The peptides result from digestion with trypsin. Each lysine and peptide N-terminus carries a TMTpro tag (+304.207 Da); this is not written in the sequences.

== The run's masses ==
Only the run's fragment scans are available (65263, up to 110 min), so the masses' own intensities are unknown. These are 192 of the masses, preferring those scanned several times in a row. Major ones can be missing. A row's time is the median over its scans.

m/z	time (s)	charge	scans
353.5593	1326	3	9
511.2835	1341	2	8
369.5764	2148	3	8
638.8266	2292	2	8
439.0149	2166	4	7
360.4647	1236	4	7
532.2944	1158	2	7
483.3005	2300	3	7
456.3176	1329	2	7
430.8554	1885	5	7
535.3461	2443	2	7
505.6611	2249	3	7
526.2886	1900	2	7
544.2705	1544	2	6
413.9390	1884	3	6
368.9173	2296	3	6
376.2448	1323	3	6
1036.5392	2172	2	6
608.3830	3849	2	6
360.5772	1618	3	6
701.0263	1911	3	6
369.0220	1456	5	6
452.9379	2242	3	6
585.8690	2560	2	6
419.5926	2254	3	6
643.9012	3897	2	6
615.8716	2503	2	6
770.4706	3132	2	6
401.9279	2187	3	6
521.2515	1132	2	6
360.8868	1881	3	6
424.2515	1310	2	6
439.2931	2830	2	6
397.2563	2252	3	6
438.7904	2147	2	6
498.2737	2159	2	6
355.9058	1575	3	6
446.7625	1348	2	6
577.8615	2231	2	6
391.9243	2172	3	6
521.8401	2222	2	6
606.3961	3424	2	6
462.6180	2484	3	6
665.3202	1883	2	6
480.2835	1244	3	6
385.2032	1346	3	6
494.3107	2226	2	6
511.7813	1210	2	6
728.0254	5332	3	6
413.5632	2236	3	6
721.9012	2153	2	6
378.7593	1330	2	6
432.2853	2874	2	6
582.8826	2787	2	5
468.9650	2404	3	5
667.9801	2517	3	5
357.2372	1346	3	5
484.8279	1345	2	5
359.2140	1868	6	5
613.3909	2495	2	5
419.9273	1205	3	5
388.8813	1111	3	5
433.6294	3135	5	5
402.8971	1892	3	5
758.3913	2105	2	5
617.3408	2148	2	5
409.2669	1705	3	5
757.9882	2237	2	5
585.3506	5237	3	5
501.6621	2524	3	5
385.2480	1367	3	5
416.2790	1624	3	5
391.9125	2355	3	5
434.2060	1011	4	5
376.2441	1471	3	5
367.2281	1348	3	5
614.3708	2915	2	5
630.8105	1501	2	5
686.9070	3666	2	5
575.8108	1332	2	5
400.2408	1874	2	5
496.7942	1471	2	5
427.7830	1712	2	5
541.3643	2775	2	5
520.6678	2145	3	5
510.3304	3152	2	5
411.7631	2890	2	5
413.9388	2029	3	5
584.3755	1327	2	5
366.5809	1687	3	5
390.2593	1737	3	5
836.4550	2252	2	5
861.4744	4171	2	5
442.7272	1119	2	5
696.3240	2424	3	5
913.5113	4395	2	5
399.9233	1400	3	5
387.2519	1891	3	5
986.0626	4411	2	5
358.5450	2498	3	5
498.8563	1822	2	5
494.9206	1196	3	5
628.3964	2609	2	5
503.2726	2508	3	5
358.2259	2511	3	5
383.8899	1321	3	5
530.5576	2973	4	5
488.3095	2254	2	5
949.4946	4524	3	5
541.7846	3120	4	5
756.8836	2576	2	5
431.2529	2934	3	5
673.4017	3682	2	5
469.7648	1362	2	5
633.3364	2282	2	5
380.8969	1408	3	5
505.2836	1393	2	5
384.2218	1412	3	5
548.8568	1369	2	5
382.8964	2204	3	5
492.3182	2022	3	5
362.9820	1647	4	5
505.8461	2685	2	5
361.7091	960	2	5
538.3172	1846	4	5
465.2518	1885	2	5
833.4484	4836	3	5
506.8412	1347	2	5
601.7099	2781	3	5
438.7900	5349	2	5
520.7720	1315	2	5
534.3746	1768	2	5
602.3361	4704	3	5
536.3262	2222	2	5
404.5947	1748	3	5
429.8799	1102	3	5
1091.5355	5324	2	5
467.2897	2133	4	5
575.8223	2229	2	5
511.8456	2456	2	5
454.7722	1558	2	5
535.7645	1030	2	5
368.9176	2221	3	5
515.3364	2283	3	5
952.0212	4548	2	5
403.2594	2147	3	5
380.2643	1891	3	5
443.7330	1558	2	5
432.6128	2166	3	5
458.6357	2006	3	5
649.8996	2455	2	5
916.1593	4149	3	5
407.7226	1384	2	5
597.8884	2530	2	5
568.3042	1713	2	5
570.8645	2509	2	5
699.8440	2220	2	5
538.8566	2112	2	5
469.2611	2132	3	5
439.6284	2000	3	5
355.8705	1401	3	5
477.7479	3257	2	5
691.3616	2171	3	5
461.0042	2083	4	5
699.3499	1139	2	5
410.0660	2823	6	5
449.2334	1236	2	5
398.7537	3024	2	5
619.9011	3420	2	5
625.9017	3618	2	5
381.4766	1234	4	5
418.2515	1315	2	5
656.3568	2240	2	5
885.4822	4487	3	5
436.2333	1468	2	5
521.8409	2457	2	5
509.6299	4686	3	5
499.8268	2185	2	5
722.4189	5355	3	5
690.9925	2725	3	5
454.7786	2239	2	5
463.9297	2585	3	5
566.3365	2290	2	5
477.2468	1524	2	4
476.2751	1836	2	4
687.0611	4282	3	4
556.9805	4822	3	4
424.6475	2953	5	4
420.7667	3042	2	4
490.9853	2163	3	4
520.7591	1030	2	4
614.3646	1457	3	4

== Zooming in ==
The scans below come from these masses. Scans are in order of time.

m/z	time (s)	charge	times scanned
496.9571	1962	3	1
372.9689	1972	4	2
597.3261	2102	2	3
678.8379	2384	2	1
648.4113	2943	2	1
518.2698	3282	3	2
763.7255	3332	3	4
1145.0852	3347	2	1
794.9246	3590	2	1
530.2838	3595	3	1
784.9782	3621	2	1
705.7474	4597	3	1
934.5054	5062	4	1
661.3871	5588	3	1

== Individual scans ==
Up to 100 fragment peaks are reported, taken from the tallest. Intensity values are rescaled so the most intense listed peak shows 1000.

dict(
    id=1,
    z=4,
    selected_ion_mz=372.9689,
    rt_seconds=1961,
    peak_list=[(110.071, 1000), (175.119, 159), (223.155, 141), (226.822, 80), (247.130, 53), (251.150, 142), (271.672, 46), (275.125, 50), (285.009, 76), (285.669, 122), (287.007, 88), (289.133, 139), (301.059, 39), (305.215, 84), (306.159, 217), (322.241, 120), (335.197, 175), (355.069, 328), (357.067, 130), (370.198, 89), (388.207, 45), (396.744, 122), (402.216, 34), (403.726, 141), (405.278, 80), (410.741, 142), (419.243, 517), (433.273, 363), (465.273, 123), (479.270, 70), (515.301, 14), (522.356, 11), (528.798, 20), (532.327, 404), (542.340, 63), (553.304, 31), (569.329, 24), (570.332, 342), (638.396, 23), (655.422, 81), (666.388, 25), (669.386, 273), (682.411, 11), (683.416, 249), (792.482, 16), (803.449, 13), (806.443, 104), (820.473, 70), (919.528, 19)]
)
Explained peaks: {"110.071": "immonium H", "175.119": "y1", "223.155": "int. HI-CO", "247.130": "int. HH-CO", "251.150": "int. HI", "275.125": "int. HH", "285.669": "b2++", "289.133": "y2-NH3", "305.215": "whole tag", "306.159": "y2", "335.197": "y5++", "388.207": "int. HIH", "402.216": "y3-NH3", "403.726": "y6++", "405.278": "a1", "410.741": "b4++", "419.243": "y3", "433.273": "b1", "479.270": "b5++", "515.301": "y4-NH3", "528.798": "y8++", "532.327": "y4", "542.340": "a2", "553.304": "b2-NH3", "570.332": "b2", "655.422": "a3", "666.388": "b3-NH3", "669.386": "y5", "683.416": "b3", "792.482": "a4", "803.449": "b4-NH3", "806.443": "y6", "820.473": "b4", "919.528": "y7"}
Ranked matches: {"QHIHHLIMR": "99%"}

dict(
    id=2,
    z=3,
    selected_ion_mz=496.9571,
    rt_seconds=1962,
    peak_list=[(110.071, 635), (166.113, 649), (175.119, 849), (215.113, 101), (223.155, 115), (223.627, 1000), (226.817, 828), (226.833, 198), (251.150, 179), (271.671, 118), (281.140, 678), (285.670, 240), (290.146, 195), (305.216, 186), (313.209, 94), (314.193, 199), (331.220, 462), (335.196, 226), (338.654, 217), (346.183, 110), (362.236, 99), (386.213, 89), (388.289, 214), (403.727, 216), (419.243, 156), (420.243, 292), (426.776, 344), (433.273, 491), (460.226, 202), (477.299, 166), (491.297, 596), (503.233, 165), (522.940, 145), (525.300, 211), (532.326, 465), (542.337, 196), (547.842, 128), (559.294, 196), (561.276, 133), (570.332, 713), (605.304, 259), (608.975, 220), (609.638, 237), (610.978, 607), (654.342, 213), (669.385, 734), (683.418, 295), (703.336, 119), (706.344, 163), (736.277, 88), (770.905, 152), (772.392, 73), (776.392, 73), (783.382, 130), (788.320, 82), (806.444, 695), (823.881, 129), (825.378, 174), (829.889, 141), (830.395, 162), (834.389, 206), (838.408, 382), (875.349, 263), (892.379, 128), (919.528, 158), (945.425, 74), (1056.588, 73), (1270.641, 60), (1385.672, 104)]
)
The same neutral mass as scan 1, in a different charge state and at about the same time. The peaks in common include that scan's y1, y3, y4, y5, y5++, y6, y6++ and y7.
Explained peaks: {"110.071": "immonium H", "175.119": "y1", "285.670": "b2++", "305.216": "whole tag", "335.196": "y5++", "403.727": "y6++", "419.243": "y3", "433.273": "b1", "532.326": "y4", "542.337": "a2", "570.332": "b2", "669.385": "y5", "683.418": "b3", "806.444": "y6", "919.528": "y7", "1056.588": "y8"}
Ranked matches: {"QHIHHLIMR": "99%"}

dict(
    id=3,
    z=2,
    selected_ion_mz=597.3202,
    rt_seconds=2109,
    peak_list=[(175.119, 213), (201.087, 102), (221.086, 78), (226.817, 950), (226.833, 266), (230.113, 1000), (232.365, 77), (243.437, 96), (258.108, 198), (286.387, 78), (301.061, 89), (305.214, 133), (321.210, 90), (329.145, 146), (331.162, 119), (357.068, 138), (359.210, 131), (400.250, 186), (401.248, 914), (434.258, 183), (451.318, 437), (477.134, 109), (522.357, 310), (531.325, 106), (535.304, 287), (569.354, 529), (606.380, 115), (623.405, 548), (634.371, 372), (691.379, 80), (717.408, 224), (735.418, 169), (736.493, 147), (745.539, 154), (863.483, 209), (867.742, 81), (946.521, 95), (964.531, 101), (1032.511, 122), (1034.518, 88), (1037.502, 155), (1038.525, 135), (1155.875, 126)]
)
Explained peaks: {"230.113": "y2", "305.214": "whole tag", "331.162": "y3", "434.258": "b1", "535.304": "b2", "606.380": "a3", "634.371": "b3", "717.408": "b4-H2O", "735.418": "b4", "863.483": "b5", "946.521": "b6-H2O", "964.531": "b6"}
Ranked matches: {"ETVTQTPN": "99%"}

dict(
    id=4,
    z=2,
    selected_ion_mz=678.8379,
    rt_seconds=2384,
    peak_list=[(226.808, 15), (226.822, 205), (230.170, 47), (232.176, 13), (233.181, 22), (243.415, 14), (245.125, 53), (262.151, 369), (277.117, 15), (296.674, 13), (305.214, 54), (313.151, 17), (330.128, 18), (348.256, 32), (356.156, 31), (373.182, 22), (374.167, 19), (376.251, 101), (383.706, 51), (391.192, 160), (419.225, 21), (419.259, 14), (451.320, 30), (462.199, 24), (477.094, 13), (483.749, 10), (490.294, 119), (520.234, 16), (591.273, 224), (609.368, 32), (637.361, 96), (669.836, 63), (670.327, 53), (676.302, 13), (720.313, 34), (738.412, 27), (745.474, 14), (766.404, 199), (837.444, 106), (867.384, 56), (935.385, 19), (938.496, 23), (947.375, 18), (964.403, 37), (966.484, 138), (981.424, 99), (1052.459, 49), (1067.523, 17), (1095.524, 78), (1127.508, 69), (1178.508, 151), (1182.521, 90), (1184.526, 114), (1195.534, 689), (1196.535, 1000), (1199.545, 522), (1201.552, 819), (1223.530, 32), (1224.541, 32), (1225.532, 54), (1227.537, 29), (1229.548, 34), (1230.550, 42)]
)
Explained peaks: {"245.125": "y2-NH3", "262.151": "y2", "305.214": "whole tag", "330.128": "int. EAE", "348.256": "a1", "373.182": "y3-H2O", "374.167": "y3-NH3", "376.251": "b1", "391.192": "y3", "462.199": "int. NFEA", "490.294": "b2", "520.234": "y4", "591.273": "y5", "609.368": "a3", "637.361": "b3", "669.836": "prec-H2O++", "670.327": "prec-NH3++", "720.313": "y6", "738.412": "a4", "766.404": "b4", "837.444": "b5", "867.384": "y7", "964.403": "y8-NH3", "966.484": "b6", "981.424": "y8", "1095.524": "b7"}
Ranked matches: {"ANFEAEESR": "99%"}

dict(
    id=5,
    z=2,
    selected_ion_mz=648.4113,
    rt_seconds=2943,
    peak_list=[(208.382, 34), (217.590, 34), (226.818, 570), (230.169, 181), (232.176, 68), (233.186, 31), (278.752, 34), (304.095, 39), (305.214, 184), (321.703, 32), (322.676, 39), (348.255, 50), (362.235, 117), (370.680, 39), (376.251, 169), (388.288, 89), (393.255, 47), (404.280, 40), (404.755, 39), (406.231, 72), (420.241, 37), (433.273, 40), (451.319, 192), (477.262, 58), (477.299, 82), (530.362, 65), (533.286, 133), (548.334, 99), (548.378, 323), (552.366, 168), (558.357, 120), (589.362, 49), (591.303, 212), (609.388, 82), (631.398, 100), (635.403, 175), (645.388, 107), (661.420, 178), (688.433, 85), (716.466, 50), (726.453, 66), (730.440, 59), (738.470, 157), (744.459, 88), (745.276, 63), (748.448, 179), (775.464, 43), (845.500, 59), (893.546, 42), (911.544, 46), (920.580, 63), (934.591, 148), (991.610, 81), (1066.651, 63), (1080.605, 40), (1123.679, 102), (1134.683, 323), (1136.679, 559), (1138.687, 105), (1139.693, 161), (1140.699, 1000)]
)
Explained peaks: {"305.214": "whole tag", "348.255": "a1", "376.251": "b1", "451.319": "y1", "477.299": "b2", "530.362": "y2-H2O", "548.334": "b3", "548.378": "y2", "635.403": "y3", "661.420": "b4", "730.440": "b5-H2O", "748.448": "b5", "845.500": "b6", "920.580": "y6"}
Ranked matches: {"ATALSPK": "85%"}

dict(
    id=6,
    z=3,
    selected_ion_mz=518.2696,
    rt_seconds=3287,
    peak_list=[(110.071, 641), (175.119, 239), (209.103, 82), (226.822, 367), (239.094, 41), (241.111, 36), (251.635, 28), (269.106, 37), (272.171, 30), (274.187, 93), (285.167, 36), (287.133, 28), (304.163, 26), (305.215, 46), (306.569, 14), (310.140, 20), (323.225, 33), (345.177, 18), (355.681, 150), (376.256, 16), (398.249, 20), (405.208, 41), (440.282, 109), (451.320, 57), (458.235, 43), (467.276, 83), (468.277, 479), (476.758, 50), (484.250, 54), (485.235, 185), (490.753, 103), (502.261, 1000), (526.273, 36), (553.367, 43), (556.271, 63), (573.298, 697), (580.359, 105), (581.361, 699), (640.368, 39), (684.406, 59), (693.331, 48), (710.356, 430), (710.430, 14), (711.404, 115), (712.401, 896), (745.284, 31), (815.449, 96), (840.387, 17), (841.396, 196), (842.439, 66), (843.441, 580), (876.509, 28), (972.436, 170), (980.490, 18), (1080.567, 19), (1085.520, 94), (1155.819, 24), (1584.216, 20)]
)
Explained peaks: {"110.071": "immonium H", "175.119": "y1", "209.103": "int. HA", "241.111": "int. MH-CO", "251.635": "y4++", "269.106": "int. MH", "287.133": "y2-NH3", "304.163": "y2", "305.215": "whole tag", "355.681": "y6++", "405.208": "y3", "440.282": "a1", "468.277": "b1", "484.250": "y4-H2O", "485.235": "y4-NH3", "490.753": "b5++", "502.261": "y4", "526.273": "b6++", "553.367": "a2", "556.271": "y5-NH3", "573.298": "y5", "581.361": "b2", "684.406": "a3", "693.331": "y6-NH3", "710.356": "y6", "712.401": "b3", "815.449": "a4", "841.396": "y7", "843.441": "b4", "972.436": "y8", "1085.520": "y9"}
Ranked matches: {"YIMMHAPTER": "99%"}

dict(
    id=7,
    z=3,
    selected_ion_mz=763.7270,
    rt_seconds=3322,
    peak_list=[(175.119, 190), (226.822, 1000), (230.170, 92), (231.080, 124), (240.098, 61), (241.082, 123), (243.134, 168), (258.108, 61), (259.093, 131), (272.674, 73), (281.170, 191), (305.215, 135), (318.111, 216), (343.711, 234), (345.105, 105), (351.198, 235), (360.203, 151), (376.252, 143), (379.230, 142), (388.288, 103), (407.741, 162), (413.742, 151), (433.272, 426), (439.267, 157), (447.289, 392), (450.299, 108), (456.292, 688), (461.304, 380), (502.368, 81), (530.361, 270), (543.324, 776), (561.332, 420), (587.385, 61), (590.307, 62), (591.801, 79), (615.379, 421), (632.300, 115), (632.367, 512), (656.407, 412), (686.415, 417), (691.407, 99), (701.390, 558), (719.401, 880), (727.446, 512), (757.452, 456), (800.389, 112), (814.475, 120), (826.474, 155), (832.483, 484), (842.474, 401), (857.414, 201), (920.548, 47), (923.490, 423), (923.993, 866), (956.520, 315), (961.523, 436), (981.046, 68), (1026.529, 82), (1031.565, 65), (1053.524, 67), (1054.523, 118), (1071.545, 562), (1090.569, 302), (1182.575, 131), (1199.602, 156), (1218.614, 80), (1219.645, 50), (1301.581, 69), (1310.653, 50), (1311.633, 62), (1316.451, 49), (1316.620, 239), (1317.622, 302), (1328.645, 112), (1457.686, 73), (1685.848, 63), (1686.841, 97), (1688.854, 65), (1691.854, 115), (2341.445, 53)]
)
Explained peaks: {"175.119": "y1", "240.098": "int. EQ-H2O", "241.082": "int. EE-H2O", "243.134": "int. LE", "258.108": "int. EQ", "259.093": "int. EE", "305.215": "whole tag", "345.105": "int. N[+0.9840]ND", "433.272": "b1", "439.267": "y4-NH3", "456.292": "y4", "543.324": "y5", "561.332": "b2", "632.367": "b3", "656.407": "y6", "691.407": "a4", "701.390": "b4-H2O", "719.401": "b4", "727.446": "y7", "814.475": "b5-H2O", "832.483": "b5", "842.474": "y8", "956.520": "y9", "961.523": "b6", "1053.524": "y10-H2O", "1054.523": "y10-NH3", "1071.545": "y10", "1090.569": "b7", "1182.575": "y11-NH3", "1199.602": "y11", "1316.620": "b9-NH3", "1317.622": "b9-NH3 isotope", "1328.645": "y12", "1457.686": "y13"}
Ranked matches: {"QQASLEEQN[+0.9840]NDALSPAIR": "90%", "QQASLEEQNN[+0.9840]DALSPAIR": "5%"}

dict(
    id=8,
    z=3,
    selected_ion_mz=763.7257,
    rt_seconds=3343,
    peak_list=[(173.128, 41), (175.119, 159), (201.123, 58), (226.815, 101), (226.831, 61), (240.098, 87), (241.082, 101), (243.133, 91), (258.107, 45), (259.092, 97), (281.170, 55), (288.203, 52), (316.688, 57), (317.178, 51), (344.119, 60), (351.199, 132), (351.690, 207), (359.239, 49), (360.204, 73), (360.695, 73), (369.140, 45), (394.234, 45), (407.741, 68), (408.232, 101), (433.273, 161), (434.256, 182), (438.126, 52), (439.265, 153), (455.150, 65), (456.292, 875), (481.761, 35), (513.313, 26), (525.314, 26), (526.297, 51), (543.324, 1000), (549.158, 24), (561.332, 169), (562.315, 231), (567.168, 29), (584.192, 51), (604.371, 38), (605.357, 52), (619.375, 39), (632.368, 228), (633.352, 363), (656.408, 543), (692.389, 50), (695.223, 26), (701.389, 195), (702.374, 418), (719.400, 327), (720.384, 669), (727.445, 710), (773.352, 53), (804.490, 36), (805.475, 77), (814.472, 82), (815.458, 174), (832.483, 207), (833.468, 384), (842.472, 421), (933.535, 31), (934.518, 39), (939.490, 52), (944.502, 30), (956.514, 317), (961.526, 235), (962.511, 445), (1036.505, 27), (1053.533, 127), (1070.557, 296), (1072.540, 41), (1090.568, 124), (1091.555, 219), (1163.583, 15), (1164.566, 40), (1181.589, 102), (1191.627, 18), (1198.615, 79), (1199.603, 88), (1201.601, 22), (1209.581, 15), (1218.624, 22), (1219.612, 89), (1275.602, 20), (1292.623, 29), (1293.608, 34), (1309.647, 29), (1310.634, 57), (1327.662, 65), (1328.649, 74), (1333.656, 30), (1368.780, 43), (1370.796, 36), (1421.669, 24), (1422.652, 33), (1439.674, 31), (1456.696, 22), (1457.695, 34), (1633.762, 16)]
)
Explained peaks: {"173.128": "int. SL-CO", "175.119": "y1", "201.123": "int. SL", "240.098": "int. EQ-H2O", "241.082": "int. EE-H2O", "243.133": "int. LE", "258.107": "int. EQ", "259.092": "int. EE", "288.203": "y2", "344.119": "int. NND", "359.239": "y3", "434.256": "b1", "439.265": "y4-NH3", "456.292": "y4", "525.314": "y5-H2O", "526.297": "y5-NH3", "543.324": "y5", "562.315": "b2", "605.357": "a3", "633.352": "b3", "656.408": "y6", "692.389": "a4", "702.374": "b4-H2O", "720.384": "b4", "727.445": "y7", "805.475": "a5", "815.458": "b5-H2O", "833.468": "b5", "842.472": "y8", "934.518": "a6", "939.490": "y9-NH3", "944.502": "b6-H2O", "956.514": "y9", "962.511": "b6", "1053.533": "y10-NH3", "1070.557": "y10", "1091.555": "b7", "1181.589": "y11-NH3", "1198.615": "y11", "1201.601": "b8-H2O", "1219.612": "b8", "1309.647": "y12-H2O", "1310.634": "y12-NH3", "1327.662": "y12", "1333.656": "b9", "1439.674": "y13-NH3", "1456.696": "y13", "1457.695": "y13 isotope", "1633.762": "b12"}
Ranked matches: {"Q[+0.9840]QASLEEQNNDALSPAIR": "35%", "QQASLEEQ[+0.9840]NNDALSPAIR": "35%"}

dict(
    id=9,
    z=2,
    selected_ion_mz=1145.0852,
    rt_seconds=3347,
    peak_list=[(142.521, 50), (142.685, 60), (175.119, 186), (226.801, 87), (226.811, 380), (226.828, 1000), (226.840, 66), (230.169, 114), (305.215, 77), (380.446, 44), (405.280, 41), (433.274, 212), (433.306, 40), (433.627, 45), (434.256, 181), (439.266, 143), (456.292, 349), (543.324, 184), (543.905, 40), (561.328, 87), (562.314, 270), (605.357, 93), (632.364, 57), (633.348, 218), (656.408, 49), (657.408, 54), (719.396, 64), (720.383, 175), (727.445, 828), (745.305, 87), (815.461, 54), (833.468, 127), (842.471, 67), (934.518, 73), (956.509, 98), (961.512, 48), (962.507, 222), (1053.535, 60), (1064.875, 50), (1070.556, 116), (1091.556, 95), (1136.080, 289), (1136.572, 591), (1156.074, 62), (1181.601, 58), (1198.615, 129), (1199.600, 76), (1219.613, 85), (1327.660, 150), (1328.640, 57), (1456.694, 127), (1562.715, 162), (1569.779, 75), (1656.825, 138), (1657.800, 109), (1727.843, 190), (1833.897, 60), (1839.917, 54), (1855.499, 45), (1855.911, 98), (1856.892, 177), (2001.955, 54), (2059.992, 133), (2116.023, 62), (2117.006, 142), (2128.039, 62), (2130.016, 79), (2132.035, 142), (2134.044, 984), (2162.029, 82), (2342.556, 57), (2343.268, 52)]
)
Same neutral mass as scan 7, in a different charge state and at about the same time. A modification may sit on another residue here, which would move the fragments between the two sites. The peaks in common include scan 7's y1, y4, y5, y6, y7, y8 and y9.
Explained peaks: {"175.119": "y1", "305.215": "whole tag", "434.256": "b1", "439.266": "y4-NH3", "456.292": "y4", "543.324": "y5", "562.314": "b2", "605.357": "a3", "633.348": "b3", "656.408": "y6", "720.383": "b4", "727.445": "y7", "815.461": "b5-H2O", "833.468": "b5", "842.471": "y8", "934.518": "a6", "956.509": "y9", "962.507": "b6", "1053.535": "y10-NH3", "1070.556": "y10", "1091.556": "b7", "1136.080": "prec-H2O++", "1136.572": "prec-NH3++", "1198.615": "y11", "1219.613": "b8", "1327.660": "y12", "1456.694": "y13", "1562.715": "b11", "1569.779": "y14", "1656.825": "y15", "1727.843": "y16", "1855.911": "y17", "2001.955": "b16"}
Ranked matches: {"Q[+0.9840]QASLEEQNNDALSPAIR": "70%", "QQ[+0.9840]ASLEEQNNDALSPAIR": "30%"}

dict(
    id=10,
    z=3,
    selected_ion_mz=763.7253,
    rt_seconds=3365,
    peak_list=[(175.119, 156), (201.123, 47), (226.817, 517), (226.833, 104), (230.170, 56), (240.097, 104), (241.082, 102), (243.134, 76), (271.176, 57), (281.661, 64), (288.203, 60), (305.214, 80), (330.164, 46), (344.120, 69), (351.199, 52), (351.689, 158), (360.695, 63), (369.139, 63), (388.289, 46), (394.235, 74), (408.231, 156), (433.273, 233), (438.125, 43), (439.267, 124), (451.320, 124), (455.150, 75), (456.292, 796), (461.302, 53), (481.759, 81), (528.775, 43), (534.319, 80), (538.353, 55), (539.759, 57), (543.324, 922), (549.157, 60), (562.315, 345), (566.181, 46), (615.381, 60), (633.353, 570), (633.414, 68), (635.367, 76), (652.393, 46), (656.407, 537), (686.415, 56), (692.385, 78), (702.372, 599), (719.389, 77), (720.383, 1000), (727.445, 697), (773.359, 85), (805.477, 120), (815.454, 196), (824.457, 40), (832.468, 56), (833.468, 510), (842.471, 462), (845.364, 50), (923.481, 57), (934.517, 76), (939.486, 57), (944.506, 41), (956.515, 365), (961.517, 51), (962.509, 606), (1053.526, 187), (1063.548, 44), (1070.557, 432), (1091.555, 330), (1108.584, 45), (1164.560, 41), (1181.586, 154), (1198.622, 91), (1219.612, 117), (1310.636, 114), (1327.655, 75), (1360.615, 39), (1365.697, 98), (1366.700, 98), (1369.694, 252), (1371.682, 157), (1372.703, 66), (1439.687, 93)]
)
Same precursor as scan 7. A modification may sit on another residue here, which would move the fragments between the two sites. Shared peaks include that scan's b1, y1, y4, y5, y6, y7, y8 and y9.
Explained peaks: {"175.119": "y1", "201.123": "int. SL", "243.134": "int. LE", "271.176": "y2-NH3", "288.203": "y2", "305.214": "whole tag", "330.164": "int. SLE", "344.120": "int. NND", "433.273": "b1", "439.267": "y4-NH3", "456.292": "y4", "534.319": "a2", "543.324": "y5", "562.315": "b2", "633.353": "b3", "656.407": "y6", "692.385": "a4", "702.372": "b4-H2O", "720.383": "b4", "727.445": "y7", "805.477": "a5", "815.454": "b5-H2O", "824.457": "y8-H2O", "833.468": "b5", "842.471": "y8", "934.517": "a6", "939.486": "y9-NH3", "944.506": "b6-H2O", "956.515": "y9", "962.509": "b6", "1053.526": "y10-NH3", "1070.557": "y10", "1091.555": "b7", "1181.586": "y11-NH3", "1198.622": "y11", "1219.612": "b8", "1310.636": "y12-NH3", "1327.655": "y12", "1439.687": "y13-NH3"}
Ranked matches: {"QQ[+0.9840]ASLEEQNNDALSPAIR": "95%"}

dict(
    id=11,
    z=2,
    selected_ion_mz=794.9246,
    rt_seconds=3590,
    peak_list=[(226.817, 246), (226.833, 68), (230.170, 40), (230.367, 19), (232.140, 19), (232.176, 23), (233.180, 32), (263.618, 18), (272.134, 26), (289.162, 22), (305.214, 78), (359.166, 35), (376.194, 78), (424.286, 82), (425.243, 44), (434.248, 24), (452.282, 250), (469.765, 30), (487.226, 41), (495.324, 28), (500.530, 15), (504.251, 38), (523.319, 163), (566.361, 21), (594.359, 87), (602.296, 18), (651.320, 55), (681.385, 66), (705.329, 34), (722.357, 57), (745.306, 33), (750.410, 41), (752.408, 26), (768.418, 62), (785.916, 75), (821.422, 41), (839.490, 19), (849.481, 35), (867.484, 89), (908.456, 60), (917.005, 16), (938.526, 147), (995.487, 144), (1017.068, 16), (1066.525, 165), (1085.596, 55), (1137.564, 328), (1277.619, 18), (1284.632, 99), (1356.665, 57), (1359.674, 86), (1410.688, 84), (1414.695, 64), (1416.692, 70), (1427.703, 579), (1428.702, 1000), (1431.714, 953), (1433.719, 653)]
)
Explained peaks: {"232.140": "y2", "272.134": "y3-NH3", "289.162": "y3", "305.214": "whole tag", "359.166": "y4-NH3", "376.194": "y4", "424.286": "a1", "452.282": "b1", "487.226": "y5-NH3", "495.324": "a2", "504.251": "y5", "523.319": "b2", "566.361": "a3", "594.359": "b3", "651.320": "y6", "681.385": "b4", "705.329": "y7-NH3", "722.357": "y7", "750.410": "b5-H2O", "768.418": "b5", "785.916": "prec-H2O++", "821.422": "y8", "839.490": "a6", "849.481": "b6-H2O", "867.484": "b6", "908.456": "y9", "938.526": "b7", "995.487": "y10", "1066.525": "y11", "1085.596": "b8", "1137.564": "y12"}
Ranked matches: {"FAASSVAFQSGGR": "99%"}

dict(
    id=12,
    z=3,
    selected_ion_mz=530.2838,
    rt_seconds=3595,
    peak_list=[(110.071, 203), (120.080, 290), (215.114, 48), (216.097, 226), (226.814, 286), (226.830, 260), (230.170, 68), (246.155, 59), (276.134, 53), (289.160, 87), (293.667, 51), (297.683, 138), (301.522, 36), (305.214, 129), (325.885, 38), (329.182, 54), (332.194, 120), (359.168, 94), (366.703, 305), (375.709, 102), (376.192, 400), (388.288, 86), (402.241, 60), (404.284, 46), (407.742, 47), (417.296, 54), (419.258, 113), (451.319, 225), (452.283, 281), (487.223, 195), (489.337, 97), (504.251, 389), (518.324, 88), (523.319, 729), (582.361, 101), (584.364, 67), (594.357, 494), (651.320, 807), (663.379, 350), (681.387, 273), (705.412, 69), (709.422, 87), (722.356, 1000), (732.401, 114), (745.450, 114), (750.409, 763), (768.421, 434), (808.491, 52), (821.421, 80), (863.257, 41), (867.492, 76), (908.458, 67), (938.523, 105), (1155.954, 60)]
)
Same neutral mass as scan 11, at another charge and at about the same time. Recurring here: scan 11's b7, y3, y4, y5, y6, y7, y8 and y9.
Explained peaks: {"120.080": "immonium F", "215.114": "y2-NH3", "216.097": "int. QS", "276.134": "int. FQ", "289.160": "y3", "305.214": "whole tag", "359.168": "y4-NH3", "376.192": "y4", "452.283": "b1", "487.223": "y5-NH3", "504.251": "y5", "523.319": "b2", "594.357": "b3", "651.320": "y6", "663.379": "b4-H2O", "681.387": "b4", "722.356": "y7", "750.409": "b5-H2O", "768.421": "b5", "821.421": "y8", "867.492": "b6", "908.458": "y9", "938.523": "b7"}
Ranked matches: {"FAASSVAFQSGGR": "99%"}

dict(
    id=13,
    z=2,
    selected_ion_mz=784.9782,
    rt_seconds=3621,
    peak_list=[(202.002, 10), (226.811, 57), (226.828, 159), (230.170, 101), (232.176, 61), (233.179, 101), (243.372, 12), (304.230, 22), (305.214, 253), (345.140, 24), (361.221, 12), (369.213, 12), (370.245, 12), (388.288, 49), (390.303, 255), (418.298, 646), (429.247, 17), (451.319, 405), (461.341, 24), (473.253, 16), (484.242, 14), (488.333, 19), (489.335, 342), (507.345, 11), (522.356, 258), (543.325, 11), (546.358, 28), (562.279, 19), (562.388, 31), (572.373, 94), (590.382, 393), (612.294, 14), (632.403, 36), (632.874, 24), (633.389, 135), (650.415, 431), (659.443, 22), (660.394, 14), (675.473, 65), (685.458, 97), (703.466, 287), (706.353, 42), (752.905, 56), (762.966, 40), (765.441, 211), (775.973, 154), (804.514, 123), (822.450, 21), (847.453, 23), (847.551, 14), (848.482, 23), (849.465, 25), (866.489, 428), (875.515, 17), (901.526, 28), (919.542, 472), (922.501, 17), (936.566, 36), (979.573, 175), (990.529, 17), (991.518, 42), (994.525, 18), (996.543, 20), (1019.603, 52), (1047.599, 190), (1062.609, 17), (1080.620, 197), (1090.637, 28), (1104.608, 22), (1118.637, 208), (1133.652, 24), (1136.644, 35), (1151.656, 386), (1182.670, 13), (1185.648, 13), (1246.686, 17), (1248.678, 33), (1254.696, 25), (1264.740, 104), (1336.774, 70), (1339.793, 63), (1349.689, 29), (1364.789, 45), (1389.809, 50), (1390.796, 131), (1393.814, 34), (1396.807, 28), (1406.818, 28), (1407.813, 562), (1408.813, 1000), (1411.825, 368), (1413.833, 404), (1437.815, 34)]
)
Explained peaks: {"305.214": "whole tag", "345.140": "int. TDQ", "390.303": "a1", "418.298": "b1", "451.319": "y1", "461.341": "a2", "489.335": "b2", "522.356": "y2", "562.388": "a3", "572.373": "b3-H2O", "590.382": "b3", "632.403": "y3-H2O", "633.389": "y3-NH3", "650.415": "y3", "675.473": "a4", "685.458": "b4-H2O", "703.466": "b4", "765.441": "y4", "775.973": "prec-H2O++", "804.514": "b5", "848.482": "y5-H2O", "849.465": "y5-NH3", "866.489": "y5", "901.526": "b6-H2O", "919.542": "b6", "979.573": "y6", "1019.603": "a7", "1047.599": "b7", "1062.609": "y7-H2O", "1080.620": "y7", "1090.637": "a8", "1118.637": "b8", "1133.652": "y8-H2O", "1151.656": "y8"}
Ranked matches: {"IATITDQAK": "99%"}

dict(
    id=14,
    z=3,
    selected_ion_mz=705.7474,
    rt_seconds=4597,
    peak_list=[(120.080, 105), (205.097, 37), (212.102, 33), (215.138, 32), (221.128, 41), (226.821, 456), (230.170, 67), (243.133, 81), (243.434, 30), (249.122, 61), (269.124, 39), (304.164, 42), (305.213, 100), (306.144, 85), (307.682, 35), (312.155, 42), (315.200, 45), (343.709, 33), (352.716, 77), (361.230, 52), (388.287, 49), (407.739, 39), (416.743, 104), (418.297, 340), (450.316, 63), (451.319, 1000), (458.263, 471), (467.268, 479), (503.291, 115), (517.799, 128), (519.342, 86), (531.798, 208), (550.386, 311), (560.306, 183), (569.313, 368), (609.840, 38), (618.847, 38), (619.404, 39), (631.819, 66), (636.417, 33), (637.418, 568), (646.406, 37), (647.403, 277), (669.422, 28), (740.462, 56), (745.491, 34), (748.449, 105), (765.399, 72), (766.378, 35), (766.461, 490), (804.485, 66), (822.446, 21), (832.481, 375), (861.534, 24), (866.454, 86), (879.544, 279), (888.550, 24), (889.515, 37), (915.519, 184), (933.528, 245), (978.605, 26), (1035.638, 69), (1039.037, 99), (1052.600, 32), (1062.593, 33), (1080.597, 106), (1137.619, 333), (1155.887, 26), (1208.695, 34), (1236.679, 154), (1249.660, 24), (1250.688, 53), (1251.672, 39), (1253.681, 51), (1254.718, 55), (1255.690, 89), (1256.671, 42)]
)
Explained peaks: {"120.080": "immonium F", "205.097": "int. FG", "215.138": "int. IE-CO", "221.128": "int. TF-CO", "243.133": "int. IE", "249.122": "int. TF", "304.164": "int. FGV", "305.213": "whole tag", "306.144": "int. TFG", "418.297": "b1", "451.319": "y1", "519.342": "b2", "550.386": "y2", "619.404": "a3", "637.418": "y3", "647.403": "b3", "748.449": "y4-H2O", "766.461": "y4", "804.485": "a5", "832.481": "b5", "861.534": "y5-H2O", "879.544": "y5", "915.519": "b6-H2O", "933.528": "b6", "978.605": "y6", "1035.638": "y7", "1052.600": "a7", "1062.593": "b7-H2O", "1080.597": "b7", "1137.619": "b8", "1208.695": "a9", "1236.679": "b9"}
Ranked matches: {"ITQGQTFGVIESVK": "99%"}

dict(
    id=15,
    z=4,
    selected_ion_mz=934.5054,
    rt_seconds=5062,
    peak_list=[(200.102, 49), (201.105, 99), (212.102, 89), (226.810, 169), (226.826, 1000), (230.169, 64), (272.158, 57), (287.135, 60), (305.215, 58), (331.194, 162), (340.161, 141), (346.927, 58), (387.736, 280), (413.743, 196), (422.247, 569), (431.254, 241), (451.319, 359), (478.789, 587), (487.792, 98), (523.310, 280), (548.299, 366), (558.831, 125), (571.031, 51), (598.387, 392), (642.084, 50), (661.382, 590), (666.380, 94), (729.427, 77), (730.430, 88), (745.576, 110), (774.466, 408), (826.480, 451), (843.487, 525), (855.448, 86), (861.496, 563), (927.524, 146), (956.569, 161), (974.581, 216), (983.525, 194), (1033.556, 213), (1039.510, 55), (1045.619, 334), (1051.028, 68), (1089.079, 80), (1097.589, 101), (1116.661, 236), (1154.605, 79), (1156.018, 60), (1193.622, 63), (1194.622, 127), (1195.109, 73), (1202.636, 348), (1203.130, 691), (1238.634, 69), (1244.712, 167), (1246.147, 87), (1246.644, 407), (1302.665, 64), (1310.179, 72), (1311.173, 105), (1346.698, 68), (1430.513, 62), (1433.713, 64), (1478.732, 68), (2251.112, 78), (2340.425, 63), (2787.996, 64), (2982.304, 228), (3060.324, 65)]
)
Explained peaks: {"200.102": "int. AQ", "212.102": "int. PN", "272.158": "int. SLA", "287.135": "int. AQS", "305.215": "whole tag", "340.161": "int. PNQ", "413.743": "y4++", "451.319": "y1", "548.299": "b2", "598.387": "y2", "661.382": "b3", "729.427": "y3", "774.466": "b4", "826.480": "y4", "843.487": "b5-H2O", "861.496": "b5", "927.524": "y5", "956.569": "b6-H2O", "974.581": "b6", "983.525": "y15++", "1045.619": "b7", "1116.661": "b8", "1193.622": "y19-H2O++", "1202.636": "y19++", "1203.130": "y19++ isotope", "1244.712": "b9", "1246.147": "y20++", "1310.179": "y21++"}
Ranked matches: {"NELLSLAAQSPNQVTGVRPNGLEDTPMFK": "99%"}

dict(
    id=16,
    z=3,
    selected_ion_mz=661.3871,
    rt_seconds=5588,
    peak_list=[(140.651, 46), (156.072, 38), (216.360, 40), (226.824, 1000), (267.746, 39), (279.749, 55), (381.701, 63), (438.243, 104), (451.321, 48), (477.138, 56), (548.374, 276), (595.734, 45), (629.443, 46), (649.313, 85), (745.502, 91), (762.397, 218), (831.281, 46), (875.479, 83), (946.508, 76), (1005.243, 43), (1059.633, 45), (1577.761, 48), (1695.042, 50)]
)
Explained peaks: {"451.321": "y1", "548.374": "y2", "649.313": "b3", "762.397": "b4", "875.479": "b5"}
Ranked matches: {"DDNLLALFDIPK": "99%"}

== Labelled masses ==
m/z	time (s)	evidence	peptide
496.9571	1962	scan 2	QHIHHLIMR
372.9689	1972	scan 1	QHIHHLIMR
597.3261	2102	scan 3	ETVTQTPN
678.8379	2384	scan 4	ANFEAEESR
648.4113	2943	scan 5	ATALSPK
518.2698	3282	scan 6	YIMMHAPTER
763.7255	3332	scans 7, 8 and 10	QQ[+0.9840]ASLEEQNNDALSPAIR
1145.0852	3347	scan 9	Q[+0.9840]QASLEEQNNDALSPAIR (site uncertain)
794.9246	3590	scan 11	FAASSVAFQSGGR
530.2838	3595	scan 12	FAASSVAFQSGGR
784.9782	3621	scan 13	IATITDQAK
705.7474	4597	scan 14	ITQGQTFGVIESVK
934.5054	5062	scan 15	NELLSLAAQSPNQVTGVRPNGLEDTPMFK
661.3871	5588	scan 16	DDNLLALFDIPK